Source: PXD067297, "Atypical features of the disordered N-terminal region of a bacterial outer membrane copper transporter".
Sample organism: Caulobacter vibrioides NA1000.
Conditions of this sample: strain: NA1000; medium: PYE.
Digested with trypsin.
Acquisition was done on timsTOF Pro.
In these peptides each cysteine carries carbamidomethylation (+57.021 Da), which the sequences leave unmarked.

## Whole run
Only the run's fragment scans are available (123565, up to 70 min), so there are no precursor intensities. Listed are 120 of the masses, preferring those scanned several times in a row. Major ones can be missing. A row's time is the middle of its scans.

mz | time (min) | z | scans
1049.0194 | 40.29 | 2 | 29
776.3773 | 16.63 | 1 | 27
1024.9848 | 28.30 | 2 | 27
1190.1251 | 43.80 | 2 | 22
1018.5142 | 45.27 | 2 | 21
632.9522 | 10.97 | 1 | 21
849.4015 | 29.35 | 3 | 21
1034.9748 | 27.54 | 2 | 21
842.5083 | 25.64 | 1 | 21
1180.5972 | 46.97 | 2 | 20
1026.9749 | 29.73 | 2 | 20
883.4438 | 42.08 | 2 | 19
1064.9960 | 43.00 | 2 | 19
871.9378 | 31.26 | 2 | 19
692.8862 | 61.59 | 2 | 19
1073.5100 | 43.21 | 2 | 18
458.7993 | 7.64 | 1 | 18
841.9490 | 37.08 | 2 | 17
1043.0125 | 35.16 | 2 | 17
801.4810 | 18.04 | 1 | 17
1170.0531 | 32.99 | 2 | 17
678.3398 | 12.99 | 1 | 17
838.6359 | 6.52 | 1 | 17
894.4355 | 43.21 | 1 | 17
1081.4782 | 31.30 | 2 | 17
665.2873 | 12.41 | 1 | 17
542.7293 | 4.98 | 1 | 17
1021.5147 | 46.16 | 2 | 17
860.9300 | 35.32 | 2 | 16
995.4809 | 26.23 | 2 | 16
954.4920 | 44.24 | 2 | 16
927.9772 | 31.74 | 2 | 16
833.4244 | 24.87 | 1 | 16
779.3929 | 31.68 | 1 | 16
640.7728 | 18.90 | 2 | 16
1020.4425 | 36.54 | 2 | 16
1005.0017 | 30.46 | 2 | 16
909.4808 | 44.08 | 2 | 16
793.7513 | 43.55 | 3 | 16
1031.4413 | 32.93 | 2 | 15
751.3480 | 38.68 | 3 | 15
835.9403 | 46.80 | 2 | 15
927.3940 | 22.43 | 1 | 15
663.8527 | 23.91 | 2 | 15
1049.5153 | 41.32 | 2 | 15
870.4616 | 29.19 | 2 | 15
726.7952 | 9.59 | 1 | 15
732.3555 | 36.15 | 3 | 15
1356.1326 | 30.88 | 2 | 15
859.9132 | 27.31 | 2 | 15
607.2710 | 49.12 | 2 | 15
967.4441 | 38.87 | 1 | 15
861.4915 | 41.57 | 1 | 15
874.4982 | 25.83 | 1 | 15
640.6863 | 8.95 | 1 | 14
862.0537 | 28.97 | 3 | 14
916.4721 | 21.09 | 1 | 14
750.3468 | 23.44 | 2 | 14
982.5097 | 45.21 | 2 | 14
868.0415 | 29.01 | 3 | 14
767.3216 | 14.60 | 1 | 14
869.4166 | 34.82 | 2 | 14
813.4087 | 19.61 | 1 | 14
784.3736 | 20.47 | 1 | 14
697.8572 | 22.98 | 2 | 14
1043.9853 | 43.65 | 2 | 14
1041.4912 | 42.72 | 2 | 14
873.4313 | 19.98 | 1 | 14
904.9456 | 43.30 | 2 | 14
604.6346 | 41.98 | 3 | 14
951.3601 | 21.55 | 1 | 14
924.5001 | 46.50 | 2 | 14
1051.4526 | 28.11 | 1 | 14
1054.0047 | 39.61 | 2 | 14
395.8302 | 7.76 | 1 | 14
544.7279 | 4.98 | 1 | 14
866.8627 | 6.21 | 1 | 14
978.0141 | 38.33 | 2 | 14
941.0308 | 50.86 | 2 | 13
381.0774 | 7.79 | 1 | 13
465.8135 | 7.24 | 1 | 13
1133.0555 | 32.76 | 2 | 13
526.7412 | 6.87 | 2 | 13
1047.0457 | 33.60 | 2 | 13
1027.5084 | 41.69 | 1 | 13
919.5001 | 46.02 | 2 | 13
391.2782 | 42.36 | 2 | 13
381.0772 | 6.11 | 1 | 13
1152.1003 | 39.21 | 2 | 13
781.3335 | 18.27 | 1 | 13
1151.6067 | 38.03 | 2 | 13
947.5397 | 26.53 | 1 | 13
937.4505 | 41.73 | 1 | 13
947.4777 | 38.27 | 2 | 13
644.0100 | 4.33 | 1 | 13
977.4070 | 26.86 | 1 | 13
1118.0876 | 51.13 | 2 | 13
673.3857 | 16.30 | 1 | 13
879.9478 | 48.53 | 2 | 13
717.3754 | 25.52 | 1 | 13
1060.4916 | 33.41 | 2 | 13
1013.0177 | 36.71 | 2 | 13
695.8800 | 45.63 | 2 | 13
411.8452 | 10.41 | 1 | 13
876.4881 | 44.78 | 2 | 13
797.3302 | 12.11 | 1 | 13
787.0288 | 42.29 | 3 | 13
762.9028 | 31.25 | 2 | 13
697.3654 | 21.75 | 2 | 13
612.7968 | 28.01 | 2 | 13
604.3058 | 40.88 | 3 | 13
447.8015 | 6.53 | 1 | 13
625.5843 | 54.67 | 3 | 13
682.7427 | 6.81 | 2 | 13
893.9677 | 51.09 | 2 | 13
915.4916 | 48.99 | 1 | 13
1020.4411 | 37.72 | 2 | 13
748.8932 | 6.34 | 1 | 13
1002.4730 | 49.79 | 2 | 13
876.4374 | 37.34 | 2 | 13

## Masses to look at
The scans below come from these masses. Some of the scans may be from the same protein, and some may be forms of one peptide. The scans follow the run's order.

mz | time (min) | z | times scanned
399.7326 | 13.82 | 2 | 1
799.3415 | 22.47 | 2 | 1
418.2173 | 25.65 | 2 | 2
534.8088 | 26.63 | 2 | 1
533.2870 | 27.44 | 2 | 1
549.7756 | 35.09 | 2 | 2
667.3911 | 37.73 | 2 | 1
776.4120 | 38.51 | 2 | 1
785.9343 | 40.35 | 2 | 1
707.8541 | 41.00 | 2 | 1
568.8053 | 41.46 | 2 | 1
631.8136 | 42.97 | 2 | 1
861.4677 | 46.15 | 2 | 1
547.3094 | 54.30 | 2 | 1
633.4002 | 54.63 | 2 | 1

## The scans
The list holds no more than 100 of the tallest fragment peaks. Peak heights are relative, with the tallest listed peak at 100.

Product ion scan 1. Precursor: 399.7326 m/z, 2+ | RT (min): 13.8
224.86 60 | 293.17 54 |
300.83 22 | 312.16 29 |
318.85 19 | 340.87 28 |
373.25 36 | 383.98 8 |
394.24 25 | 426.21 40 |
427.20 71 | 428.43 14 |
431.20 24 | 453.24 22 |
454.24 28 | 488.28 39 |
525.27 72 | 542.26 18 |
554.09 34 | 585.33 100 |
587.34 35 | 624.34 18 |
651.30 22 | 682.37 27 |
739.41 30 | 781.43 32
Explained peaks: 373.25 [y3+], 488.28 [y4+], 585.33 [y5+], 293.17 [y5++], 426.21 [b4+], 525.27 [b5+], 624.34 [b6+]
Best hit: GRPDVVR, 98%
From: tRNA-dihydrouridine synthase (CCNA_01813, A0A0H3CAD3)

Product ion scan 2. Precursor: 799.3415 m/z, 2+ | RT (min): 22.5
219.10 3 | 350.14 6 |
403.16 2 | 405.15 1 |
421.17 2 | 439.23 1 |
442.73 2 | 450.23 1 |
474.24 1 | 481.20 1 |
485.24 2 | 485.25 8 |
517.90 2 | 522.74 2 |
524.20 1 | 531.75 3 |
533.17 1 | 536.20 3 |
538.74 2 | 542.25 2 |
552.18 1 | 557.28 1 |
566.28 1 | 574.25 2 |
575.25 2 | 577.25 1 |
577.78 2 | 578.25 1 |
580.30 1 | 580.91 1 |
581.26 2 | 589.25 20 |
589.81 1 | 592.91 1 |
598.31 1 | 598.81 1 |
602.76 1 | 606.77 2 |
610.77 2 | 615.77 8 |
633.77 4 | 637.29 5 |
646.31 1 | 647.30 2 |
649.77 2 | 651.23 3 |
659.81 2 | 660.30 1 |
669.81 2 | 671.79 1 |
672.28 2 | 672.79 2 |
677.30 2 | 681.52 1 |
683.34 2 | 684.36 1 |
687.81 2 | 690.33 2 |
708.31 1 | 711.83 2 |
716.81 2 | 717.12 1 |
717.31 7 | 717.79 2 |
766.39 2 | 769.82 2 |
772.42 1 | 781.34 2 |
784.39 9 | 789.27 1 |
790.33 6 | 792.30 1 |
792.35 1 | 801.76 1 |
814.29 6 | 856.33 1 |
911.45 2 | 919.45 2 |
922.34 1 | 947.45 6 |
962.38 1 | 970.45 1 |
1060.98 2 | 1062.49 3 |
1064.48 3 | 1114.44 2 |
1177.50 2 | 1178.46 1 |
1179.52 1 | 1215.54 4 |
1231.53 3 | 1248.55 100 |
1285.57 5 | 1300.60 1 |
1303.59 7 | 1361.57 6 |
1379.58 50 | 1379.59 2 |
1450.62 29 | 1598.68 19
Explained peaks: 219.10 [y2+], 350.14 [y3+], 536.20 [y5+], 651.23 [y6+], 814.29 [y7+], 485.25 [b5+], 683.34 [b7+], 784.39 [b8+], 947.45 [b9+], 474.24 [b9++], 1062.49 [b10+], 531.75 [b10++], 1177.50 [b11+], 589.25 [b11++], 1248.55 [b12+], 1379.59 [b13+], 1450.62 [b14+], 403.16 [y4-H2O+], 766.39 [b8-H2O+], 522.74 [b10-H2O++], 1231.53 [b12-NH3+], 615.77 [b12-H2O++], 1361.57 [b13-H2O+], 716.81 [b14-H2O++], 717.31 [b14-NH3++], 919.45 [a9+], 790.33 [parent-H2O++], 578.25 [int. PTTYD], 647.30 [int. PSPTTY]
Best hit: SGRPSPTTYDDAMAE, 99%
From: Threonylcarbamoyl-AMP synthase (CCNA_03501, A0A0H3CDG1)

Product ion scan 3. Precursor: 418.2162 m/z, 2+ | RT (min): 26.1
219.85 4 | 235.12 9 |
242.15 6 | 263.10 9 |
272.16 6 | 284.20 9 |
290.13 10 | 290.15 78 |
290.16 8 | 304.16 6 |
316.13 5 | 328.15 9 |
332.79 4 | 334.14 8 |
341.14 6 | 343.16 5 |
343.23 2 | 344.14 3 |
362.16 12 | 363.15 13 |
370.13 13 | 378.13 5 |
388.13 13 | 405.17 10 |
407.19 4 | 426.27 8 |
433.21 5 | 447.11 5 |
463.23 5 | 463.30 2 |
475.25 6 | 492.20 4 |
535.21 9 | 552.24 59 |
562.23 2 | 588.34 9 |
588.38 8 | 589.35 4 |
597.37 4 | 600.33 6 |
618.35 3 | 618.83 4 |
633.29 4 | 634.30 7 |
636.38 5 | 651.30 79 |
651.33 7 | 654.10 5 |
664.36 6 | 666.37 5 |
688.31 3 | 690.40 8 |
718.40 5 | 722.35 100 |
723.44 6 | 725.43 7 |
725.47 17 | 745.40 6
Explained peaks: 290.15 [y2+], 405.17 [y3+], 552.24 [y4+], 651.30 [y5+], 722.35 [y6+], 284.20 [b3+], 535.21 [y4-NH3+], 633.29 [y5-H2O+], 634.30 [y5-NH3+], 263.10 [int. FD], 378.13 [int. FDD], 433.21 [int. AVFD]
Best hit: IAVFDDR, 85%; LAVFDDR, 10%
From: Threonylcarbamoyl-AMP synthase (CCNA_03501, A0A0H3CDG1)

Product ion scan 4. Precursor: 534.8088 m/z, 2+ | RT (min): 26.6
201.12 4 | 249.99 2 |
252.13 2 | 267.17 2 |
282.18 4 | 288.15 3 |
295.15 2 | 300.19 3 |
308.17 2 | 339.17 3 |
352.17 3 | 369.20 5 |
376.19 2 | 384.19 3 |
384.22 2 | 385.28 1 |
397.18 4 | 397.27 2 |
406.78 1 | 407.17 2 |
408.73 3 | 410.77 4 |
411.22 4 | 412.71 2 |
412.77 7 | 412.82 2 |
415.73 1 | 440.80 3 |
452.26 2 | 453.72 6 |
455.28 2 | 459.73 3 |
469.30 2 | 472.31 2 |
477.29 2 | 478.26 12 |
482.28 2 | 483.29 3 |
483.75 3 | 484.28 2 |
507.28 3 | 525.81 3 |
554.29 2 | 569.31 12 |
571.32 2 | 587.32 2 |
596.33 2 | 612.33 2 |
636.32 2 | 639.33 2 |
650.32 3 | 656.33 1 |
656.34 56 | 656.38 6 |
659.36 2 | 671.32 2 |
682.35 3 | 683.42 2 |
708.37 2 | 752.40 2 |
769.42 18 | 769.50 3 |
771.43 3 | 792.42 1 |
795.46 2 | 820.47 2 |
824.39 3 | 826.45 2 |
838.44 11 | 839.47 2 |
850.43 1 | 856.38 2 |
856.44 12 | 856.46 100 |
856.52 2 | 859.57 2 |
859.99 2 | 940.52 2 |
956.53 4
Explained peaks: 369.20 [y3+], 482.28 [y4+], 569.31 [y5+], 656.34 [y6+], 769.42 [y7+], 856.46 [y8+], 478.26 [y9++], 300.19 [b3+], 295.15 [y2-NH3+], 352.17 [y3-NH3+], 639.33 [y6-NH3+], 752.40 [y7-NH3+], 838.44 [y8-H2O+], 282.18 [b3-H2O+], 525.81 [parent-H2O++], 201.12 [int. SL], 308.17 [int. IGH]
Best hit: LVSLSSIGHR, 99%
From: Probable oxidoreductase (CCNA_00403, A0A0H3C6R5)

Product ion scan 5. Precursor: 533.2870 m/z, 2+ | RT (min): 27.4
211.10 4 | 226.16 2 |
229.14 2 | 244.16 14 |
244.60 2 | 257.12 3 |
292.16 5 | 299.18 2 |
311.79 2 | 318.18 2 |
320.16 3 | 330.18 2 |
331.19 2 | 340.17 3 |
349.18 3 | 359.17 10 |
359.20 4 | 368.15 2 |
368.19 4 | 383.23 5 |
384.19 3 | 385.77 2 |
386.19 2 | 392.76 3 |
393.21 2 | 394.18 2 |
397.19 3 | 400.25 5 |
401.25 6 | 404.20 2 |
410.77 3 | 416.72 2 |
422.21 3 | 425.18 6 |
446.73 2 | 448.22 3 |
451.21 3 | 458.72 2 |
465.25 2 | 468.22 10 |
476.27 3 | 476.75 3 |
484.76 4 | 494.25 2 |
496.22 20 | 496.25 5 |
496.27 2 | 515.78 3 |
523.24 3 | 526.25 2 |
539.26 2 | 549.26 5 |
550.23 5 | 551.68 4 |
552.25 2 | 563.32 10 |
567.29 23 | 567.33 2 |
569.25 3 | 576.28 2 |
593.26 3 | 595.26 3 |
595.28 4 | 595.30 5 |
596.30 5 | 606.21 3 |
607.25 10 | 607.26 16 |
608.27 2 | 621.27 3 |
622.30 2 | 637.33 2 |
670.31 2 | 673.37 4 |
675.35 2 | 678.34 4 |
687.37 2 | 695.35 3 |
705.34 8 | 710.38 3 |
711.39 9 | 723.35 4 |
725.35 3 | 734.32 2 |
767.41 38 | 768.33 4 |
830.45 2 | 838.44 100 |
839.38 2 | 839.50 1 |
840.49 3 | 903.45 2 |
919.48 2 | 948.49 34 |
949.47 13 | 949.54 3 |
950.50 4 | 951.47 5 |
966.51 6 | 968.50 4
Explained peaks: 244.16 [y2+], 400.25 [y4+], 563.32 [y5+], 710.38 [y6+], 767.41 [y7+], 838.44 [y8+], 966.51 [y9+], 723.35 [b7+], 919.48 [b9+], 226.16 [y2-H2O+], 383.23 [y4-NH3+], 949.47 [y9-NH3+], 705.34 [b7-H2O+], 695.35 [a7+]
Best hit: VQAGFYGVPK, 99%
From: ABC transporter ATP-binding protein (CCNA_00188, A0A0H3C4N4)

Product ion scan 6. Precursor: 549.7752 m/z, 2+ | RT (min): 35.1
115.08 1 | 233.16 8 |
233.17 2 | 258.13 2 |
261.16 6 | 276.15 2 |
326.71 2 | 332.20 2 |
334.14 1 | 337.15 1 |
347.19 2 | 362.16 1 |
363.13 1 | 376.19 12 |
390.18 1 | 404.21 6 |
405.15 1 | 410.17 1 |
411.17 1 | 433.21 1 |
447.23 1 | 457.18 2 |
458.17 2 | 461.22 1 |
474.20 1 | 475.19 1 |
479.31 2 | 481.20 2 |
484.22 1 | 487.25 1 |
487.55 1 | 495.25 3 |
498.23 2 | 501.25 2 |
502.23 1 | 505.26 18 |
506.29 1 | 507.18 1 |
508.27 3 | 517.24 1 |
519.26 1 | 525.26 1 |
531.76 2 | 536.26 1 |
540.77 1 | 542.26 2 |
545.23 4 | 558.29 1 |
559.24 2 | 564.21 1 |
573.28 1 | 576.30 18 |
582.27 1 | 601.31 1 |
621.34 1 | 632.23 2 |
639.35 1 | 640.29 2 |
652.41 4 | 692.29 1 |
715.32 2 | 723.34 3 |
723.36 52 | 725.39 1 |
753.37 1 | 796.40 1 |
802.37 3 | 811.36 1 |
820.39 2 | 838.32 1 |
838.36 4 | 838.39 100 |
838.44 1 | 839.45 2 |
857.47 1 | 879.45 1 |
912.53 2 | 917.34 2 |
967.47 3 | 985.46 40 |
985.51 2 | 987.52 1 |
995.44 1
Explained peaks: 276.15 [y2+], 347.19 [y3+], 404.21 [y4+], 505.26 [y5+], 576.30 [y6+], 723.36 [y7+], 838.39 [y8+], 985.46 [y9+], 261.16 [b2+], 376.19 [b3+], 487.25 [y5-H2O+], 558.29 [y6-H2O+], 820.39 [y8-H2O+], 484.22 [y9-H2O++], 233.16 [a2+], 540.77 [parent-H2O++], 334.14 [int. DFA], 481.20 [int. FDFA]
Best hit: LFDFATGAEK, 99%
From: N5-carboxyaminoimidazole ribonucleotide mutase (purE, A0A0H3CC72)

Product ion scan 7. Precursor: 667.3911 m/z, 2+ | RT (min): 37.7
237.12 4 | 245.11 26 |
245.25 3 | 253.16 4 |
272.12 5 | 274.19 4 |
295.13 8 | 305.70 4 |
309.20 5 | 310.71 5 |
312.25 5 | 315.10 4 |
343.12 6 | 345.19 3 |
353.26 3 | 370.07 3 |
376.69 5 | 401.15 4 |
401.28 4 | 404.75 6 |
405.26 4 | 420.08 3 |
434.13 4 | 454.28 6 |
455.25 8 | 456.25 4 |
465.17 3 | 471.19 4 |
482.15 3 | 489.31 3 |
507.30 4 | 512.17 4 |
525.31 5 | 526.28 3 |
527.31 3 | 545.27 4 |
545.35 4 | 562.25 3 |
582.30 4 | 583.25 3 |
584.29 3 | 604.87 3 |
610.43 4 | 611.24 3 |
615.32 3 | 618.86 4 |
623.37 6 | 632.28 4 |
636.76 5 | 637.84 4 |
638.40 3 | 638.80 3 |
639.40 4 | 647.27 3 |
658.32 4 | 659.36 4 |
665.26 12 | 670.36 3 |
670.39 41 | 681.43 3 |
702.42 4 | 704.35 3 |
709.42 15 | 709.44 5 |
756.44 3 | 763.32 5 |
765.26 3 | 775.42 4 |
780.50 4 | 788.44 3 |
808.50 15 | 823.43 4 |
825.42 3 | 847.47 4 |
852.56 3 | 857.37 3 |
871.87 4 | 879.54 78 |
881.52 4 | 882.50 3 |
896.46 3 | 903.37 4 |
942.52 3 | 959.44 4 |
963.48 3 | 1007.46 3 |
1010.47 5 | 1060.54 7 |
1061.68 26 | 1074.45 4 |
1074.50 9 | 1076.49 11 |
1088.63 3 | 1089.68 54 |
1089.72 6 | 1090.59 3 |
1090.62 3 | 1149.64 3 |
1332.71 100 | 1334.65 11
Explained peaks: 245.11 [y2+], 455.25 [y4+], 526.28 [y5+], 454.28 [b4+], 525.31 [b5+], 638.40 [b6+], 709.44 [b7+], 808.50 [b8+], 404.75 [b8++], 879.54 [b9+], 1089.68 [b11+], 545.35 [b11++], 507.30 [b5-H2O+], 681.43 [a7+], 780.50 [a8+], 1061.68 [a11+]
Best hit: IRPSAIAVAPIPE, 99%
From: Threonylcarbamoyl-AMP synthase (CCNA_03501, A0A0H3CDG1)

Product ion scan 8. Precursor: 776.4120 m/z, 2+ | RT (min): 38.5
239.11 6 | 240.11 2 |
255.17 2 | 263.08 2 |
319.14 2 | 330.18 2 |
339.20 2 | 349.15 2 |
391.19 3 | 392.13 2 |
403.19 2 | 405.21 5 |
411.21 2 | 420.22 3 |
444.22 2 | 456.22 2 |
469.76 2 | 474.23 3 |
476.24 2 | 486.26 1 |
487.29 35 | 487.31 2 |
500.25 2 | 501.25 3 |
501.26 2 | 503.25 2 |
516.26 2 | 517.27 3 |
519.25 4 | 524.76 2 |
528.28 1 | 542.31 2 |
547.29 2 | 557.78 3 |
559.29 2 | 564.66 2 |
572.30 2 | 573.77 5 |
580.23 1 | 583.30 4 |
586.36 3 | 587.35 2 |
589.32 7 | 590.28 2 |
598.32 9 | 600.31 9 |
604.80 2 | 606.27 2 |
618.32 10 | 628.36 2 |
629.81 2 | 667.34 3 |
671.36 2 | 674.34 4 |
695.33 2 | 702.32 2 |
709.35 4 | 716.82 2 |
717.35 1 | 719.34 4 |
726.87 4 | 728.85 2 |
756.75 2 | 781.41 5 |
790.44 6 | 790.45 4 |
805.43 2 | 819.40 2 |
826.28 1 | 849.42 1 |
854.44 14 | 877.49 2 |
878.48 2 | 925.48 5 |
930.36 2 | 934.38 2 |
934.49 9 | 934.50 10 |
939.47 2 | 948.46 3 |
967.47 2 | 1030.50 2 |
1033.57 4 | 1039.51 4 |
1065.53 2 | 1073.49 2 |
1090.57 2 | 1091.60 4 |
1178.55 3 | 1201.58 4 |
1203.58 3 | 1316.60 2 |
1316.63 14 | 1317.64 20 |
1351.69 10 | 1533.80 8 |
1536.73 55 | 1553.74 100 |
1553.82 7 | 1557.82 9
Explained peaks: 487.29 [y5+], 586.36 [y6+], 790.45 [y8+], 877.49 [y9+], 934.50 [y10+], 1033.57 [y11+], 1090.57 [y12+], 1351.69 [y14+], 726.87 [y15++], 519.25 [b5+], 618.32 [b6+], 819.40 [b9+], 1065.53 [b11+], 667.34 [y14-H2O++], 330.18 [b3-H2O+], 444.22 [b4-H2O+], 501.25 [b5-H2O+], 600.31 [b6-H2O+], 948.46 [b10-H2O+], 319.14 [int. FNG], 349.15 [int. GSGF]
Best hit: VTFNGVGSGFVPGSVK, 99%
From: YceI-family periplasmic protein (CCNA_03503, A0A0H3CBR8)

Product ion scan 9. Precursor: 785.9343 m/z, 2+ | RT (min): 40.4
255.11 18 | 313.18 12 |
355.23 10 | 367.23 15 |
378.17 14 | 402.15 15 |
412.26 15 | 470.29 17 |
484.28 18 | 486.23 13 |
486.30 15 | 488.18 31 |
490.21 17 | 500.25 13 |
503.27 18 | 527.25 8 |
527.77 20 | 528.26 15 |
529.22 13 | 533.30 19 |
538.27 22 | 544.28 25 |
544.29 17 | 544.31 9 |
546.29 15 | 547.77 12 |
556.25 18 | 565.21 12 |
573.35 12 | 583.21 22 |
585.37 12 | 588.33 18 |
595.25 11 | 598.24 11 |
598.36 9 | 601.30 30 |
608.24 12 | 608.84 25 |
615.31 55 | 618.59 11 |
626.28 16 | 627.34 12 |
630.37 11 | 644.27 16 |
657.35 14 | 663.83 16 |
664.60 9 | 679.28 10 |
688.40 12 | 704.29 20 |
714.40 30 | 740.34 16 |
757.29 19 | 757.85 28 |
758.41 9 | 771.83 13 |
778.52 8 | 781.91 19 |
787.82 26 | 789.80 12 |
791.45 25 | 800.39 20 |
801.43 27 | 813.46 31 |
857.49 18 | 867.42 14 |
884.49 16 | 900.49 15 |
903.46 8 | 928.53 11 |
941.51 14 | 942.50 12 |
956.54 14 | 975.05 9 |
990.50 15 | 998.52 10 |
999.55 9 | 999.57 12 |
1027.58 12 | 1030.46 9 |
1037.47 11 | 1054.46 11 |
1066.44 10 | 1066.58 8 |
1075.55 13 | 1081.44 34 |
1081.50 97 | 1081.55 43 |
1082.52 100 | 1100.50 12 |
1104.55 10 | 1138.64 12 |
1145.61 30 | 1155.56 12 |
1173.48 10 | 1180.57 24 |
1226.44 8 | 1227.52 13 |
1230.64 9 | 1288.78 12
Explained peaks: 544.29 [y5+], 615.31 [y6+], 714.40 [y7+], 813.46 [y8+], 884.49 [y9+], 941.51 [y10+], 998.52 [y11+], 1145.61 [y12+], 608.84 [y13++], 573.35 [b6+], 630.37 [b7+], 758.41 [b9+], 857.49 [b10+], 956.54 [b11+], 1027.58 [b12+], 527.25 [y5-NH3+]
Best hit: AVLAAFGGAVVAPSANR, 99%
From: Threonylcarbamoyl-AMP synthase (CCNA_03501, A0A0H3CDG1)

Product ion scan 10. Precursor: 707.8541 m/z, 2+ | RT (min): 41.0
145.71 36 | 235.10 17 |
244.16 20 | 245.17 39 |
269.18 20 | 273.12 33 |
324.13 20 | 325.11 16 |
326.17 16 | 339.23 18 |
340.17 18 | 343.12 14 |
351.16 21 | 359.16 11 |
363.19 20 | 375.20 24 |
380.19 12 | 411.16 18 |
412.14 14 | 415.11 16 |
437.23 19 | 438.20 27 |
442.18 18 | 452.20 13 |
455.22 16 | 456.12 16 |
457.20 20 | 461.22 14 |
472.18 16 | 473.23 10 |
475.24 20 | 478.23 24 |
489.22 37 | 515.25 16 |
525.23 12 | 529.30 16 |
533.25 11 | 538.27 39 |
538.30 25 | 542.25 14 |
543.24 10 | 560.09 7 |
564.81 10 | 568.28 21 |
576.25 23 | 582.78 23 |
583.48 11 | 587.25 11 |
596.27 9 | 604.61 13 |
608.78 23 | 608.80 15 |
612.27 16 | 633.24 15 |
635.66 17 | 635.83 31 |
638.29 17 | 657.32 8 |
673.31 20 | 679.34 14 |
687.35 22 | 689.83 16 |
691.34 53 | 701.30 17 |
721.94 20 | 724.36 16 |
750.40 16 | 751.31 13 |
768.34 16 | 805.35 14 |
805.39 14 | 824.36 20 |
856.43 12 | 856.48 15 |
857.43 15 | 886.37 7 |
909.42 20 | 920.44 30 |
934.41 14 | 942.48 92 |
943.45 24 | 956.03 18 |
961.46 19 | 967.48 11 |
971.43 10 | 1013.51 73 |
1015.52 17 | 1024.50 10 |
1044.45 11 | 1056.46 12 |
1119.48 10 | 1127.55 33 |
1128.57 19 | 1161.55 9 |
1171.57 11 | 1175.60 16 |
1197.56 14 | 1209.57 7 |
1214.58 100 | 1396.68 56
Explained peaks: 244.16 [y2+], 375.20 [y3+], 538.27 [y4+], 942.48 [y8+], 1013.51 [y9+], 1127.55 [y10+], 1214.58 [y11+], 473.23 [b5+], 691.34 [y6-NH3+], 1197.56 [y11-NH3+], 455.22 [b5-H2O+], 542.25 [b6-H2O+], 543.24 [b6-NH3+]
Best hit: SISNASFGIYMPK, 99%
From: Transport permease protein (CCNA_03482, A0A0H3CBP8)

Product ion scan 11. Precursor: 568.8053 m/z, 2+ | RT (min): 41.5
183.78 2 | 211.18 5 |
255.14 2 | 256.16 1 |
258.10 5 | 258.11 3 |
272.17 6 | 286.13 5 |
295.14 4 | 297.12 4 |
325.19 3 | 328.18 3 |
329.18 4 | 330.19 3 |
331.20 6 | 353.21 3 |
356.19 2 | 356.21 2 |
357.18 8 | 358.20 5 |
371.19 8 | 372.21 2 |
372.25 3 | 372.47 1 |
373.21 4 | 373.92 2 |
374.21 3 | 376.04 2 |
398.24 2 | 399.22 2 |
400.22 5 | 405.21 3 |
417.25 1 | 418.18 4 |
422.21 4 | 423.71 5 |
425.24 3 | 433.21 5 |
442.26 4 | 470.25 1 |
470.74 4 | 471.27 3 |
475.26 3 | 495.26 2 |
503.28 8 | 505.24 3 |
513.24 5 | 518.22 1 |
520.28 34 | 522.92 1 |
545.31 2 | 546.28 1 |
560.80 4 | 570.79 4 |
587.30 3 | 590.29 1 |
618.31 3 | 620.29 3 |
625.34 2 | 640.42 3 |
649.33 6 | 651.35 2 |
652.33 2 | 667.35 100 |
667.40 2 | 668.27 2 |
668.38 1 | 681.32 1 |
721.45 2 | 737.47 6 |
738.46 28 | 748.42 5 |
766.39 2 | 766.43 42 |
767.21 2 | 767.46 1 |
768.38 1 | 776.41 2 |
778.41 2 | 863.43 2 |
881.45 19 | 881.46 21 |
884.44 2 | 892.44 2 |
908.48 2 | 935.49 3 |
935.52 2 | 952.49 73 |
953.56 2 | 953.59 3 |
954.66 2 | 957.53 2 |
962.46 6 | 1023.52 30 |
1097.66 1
Explained peaks: 272.17 [y2+], 520.28 [y4+], 667.35 [y5+], 766.43 [y6+], 881.46 [y7+], 952.49 [y8+], 1023.52 [y9+], 371.19 [b4+], 470.25 [b5+], 255.14 [y2-NH3+], 356.19 [y3-NH3+], 748.42 [y6-H2O+], 863.43 [y7-H2O+], 442.26 [a5+], 258.11 [int. AAD], 295.14 [int. FF], 357.18 [int. AADV], 433.21 [int. ADVF], 495.26 [int. VFFT]
Best hit: LAADVFFTPR, 99%
From: ABC transporter ATP-binding protein (CCNA_00188, A0A0H3C4N4)

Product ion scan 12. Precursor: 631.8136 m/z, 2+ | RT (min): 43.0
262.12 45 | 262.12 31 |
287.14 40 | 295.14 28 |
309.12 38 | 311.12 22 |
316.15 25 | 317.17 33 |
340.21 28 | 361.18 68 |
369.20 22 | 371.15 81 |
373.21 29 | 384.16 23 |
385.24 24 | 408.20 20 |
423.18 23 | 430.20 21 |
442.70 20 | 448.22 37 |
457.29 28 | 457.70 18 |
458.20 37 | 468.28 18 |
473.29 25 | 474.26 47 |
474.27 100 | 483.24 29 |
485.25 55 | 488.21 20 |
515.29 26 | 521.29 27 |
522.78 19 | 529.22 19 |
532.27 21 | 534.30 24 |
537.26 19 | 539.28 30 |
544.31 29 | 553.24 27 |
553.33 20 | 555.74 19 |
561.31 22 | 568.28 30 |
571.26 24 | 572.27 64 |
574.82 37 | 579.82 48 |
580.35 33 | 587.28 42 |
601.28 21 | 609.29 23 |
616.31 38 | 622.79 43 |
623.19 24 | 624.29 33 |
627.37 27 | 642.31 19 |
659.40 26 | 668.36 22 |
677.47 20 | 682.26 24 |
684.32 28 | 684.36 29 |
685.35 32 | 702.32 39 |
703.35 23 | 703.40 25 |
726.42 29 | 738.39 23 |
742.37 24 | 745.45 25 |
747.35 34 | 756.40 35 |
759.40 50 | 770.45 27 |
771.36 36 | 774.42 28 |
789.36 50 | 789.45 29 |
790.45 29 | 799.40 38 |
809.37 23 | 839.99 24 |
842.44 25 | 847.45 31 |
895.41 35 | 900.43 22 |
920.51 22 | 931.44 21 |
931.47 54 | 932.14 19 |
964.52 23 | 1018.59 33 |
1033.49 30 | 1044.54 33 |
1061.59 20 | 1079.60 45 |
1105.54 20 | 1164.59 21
Explained peaks: 702.32 [y7+], 789.36 [y8+], 361.18 [b3+], 474.27 [b4+], 561.31 [b5+], 759.40 [b7+], 931.44 [b9+], 1044.54 [b10+], 684.32 [y7-H2O+], 771.36 [y8-H2O+], 742.37 [b7-NH3+], 799.40 [b8-NH3+]
Best hit: VFNLSPTGDLAE, 99%
From: Threonylcarbamoyl-AMP synthase (CCNA_03501, A0A0H3CDG1)

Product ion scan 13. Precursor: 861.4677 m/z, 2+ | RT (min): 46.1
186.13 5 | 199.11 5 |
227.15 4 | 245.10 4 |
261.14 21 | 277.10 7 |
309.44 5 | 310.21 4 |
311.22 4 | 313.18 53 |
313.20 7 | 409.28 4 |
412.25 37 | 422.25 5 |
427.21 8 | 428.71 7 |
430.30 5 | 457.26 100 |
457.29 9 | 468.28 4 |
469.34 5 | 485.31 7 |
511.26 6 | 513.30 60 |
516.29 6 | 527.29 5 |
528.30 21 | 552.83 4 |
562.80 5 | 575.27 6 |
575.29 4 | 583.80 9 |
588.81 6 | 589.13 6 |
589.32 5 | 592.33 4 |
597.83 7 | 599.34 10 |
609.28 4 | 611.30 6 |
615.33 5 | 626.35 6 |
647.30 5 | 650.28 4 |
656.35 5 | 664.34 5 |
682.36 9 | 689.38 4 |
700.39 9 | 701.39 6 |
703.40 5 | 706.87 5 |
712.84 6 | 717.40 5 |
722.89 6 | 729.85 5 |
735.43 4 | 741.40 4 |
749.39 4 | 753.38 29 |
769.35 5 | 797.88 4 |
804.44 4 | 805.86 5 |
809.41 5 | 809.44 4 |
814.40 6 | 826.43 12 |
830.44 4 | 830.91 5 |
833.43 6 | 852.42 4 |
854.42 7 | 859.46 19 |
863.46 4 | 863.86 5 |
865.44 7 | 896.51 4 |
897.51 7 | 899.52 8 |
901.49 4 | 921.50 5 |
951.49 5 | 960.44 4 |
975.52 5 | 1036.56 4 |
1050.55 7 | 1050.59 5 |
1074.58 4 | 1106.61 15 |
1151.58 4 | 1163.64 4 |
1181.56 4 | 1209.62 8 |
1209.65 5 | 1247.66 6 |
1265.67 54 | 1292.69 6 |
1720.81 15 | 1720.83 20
Explained peaks: 261.14 [y2+], 457.26 [y4+], 528.30 [y5+], 599.34 [y6+], 700.39 [y7+], 896.51 [y9+], 1209.65 [y12+], 313.18 [b3+], 412.25 [b4+], 513.30 [b5+], 826.43 [b8+], 1265.67 [b13+], 1292.69 [y13-H2O+], 809.41 [b8-NH3+], 1247.66 [b13-H2O+], 485.31 [a5+], 310.21 [int. PVL]
Best hit: NVVVTPESPVTAAPVLE, 99%
From: ABC transporter ATP-binding protein (CCNA_00188, A0A0H3C4N4)

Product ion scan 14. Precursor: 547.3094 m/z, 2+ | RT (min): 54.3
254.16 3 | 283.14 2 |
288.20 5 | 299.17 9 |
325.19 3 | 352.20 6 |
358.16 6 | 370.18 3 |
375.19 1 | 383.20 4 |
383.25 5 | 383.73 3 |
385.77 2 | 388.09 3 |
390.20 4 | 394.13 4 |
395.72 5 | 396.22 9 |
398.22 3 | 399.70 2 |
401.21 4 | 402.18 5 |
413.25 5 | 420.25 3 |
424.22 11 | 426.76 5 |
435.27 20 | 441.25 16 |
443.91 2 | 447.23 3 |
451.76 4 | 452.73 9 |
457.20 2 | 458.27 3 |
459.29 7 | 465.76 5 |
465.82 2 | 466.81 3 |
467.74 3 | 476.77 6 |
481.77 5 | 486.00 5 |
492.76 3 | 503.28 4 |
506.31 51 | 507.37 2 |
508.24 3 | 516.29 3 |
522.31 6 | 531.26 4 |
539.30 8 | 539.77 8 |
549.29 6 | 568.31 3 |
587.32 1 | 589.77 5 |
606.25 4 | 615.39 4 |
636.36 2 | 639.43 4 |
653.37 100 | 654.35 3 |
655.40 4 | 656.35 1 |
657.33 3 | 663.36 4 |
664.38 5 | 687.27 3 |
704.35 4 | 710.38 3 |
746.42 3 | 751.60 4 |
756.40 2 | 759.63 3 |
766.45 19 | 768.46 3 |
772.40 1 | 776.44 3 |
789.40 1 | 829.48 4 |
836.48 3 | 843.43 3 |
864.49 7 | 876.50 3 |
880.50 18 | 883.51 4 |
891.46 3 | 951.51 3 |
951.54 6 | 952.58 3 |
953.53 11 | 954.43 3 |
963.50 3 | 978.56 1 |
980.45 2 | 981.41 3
Explained peaks: 288.20 [y2+], 435.27 [y3+], 506.31 [y4+], 653.37 [y5+], 766.45 [y6+], 383.73 [y6++], 880.50 [y7+], 951.54 [y8+], 441.25 [b5+], 636.36 [y5-NH3+], 503.28 [y9-NH3++], 424.22 [b5-NH3+], 789.40 [b8-NH3+], 413.25 [a5+]
Best hit: AAANLFAFLR, 99%
From: Threonylcarbamoyl-AMP synthase (CCNA_03501, A0A0H3CDG1)

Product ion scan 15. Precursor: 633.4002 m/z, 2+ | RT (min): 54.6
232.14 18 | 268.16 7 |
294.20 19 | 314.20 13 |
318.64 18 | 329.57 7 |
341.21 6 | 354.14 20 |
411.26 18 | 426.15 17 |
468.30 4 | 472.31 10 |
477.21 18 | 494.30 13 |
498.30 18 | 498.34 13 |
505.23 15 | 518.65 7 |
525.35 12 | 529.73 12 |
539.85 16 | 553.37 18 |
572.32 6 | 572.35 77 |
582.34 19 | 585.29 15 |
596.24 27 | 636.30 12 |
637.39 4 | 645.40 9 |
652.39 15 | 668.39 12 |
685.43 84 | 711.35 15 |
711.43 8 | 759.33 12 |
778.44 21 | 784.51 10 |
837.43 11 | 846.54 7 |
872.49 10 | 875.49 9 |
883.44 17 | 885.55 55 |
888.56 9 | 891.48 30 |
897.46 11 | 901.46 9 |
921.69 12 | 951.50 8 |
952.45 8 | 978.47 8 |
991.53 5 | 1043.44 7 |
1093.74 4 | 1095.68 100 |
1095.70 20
Explained peaks: 232.14 [y2+], 572.35 [y5+], 685.43 [y6+], 784.51 [y7+], 885.55 [y8+], 1095.70 [y10+], 411.26 [int. PLTV]
Best hit: GLPLTVIQLVGR, 99%
From: tRNA-dihydrouridine synthase (CCNA_01813, A0A0H3CAD3)

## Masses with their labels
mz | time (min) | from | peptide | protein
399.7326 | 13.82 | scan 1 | GRPDVVR | tRNA-dihydrouridine synthase (A0A0H3CAD3)
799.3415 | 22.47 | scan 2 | SGRPSPTTYDDAMAE | Threonylcarbamoyl-AMP synthase (A0A0H3CDG1)
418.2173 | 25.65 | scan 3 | IAVFDDR | Threonylcarbamoyl-AMP synthase (A0A0H3CDG1)
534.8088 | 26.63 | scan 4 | LVSLSSIGHR | Probable oxidoreductase (A0A0H3C6R5)
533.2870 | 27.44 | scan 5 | VQAGFYGVPK | ABC transporter ATP-binding protein (A0A0H3C4N4)
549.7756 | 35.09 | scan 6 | LFDFATGAEK | purE
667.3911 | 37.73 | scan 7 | IRPSAIAVAPIPE | Threonylcarbamoyl-AMP synthase (A0A0H3CDG1)
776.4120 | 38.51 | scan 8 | VTFNGVGSGFVPGSVK | YceI-family periplasmic protein (A0A0H3CBR8)
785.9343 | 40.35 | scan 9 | AVLAAFGGAVVAPSANR | Threonylcarbamoyl-AMP synthase (A0A0H3CDG1)
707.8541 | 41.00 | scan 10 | SISNASFGIYMPK | Transport permease protein (A0A0H3CBP8)
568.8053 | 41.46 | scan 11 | LAADVFFTPR | ABC transporter ATP-binding protein (A0A0H3C4N4)
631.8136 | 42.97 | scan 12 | VFNLSPTGDLAE | Threonylcarbamoyl-AMP synthase (A0A0H3CDG1)
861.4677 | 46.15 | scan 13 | NVVVTPESPVTAAPVLE | ABC transporter ATP-binding protein (A0A0H3C4N4)
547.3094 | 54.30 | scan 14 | AAANLFAFLR | Threonylcarbamoyl-AMP synthase (A0A0H3CDG1)
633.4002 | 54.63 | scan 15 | GLPLTVIQLVGR | tRNA-dihydrouridine synthase (A0A0H3CAD3)

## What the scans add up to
- Scans 1 and 15: 2 peptides of tRNA-dihydrouridine synthase (CCNA_01813, A0A0H3CAD3). These scans cover residues 54-60 and 67-78 of its 335 residues.
- Scans 2, 3, 7, 9, 12 and 14: 6 peptides of Threonylcarbamoyl-AMP synthase (CCNA_03501, A0A0H3CDG1). These scans cover residues 84-90, 138-169, 268-289 and 294-306 of its 325 residues.
- Scans 5, 11 and 13: 3 peptides of ABC transporter ATP-binding protein (CCNA_00188, A0A0H3C4N4). These scans cover residues 95-104, 109-118 and 237-253 of its 320 residues.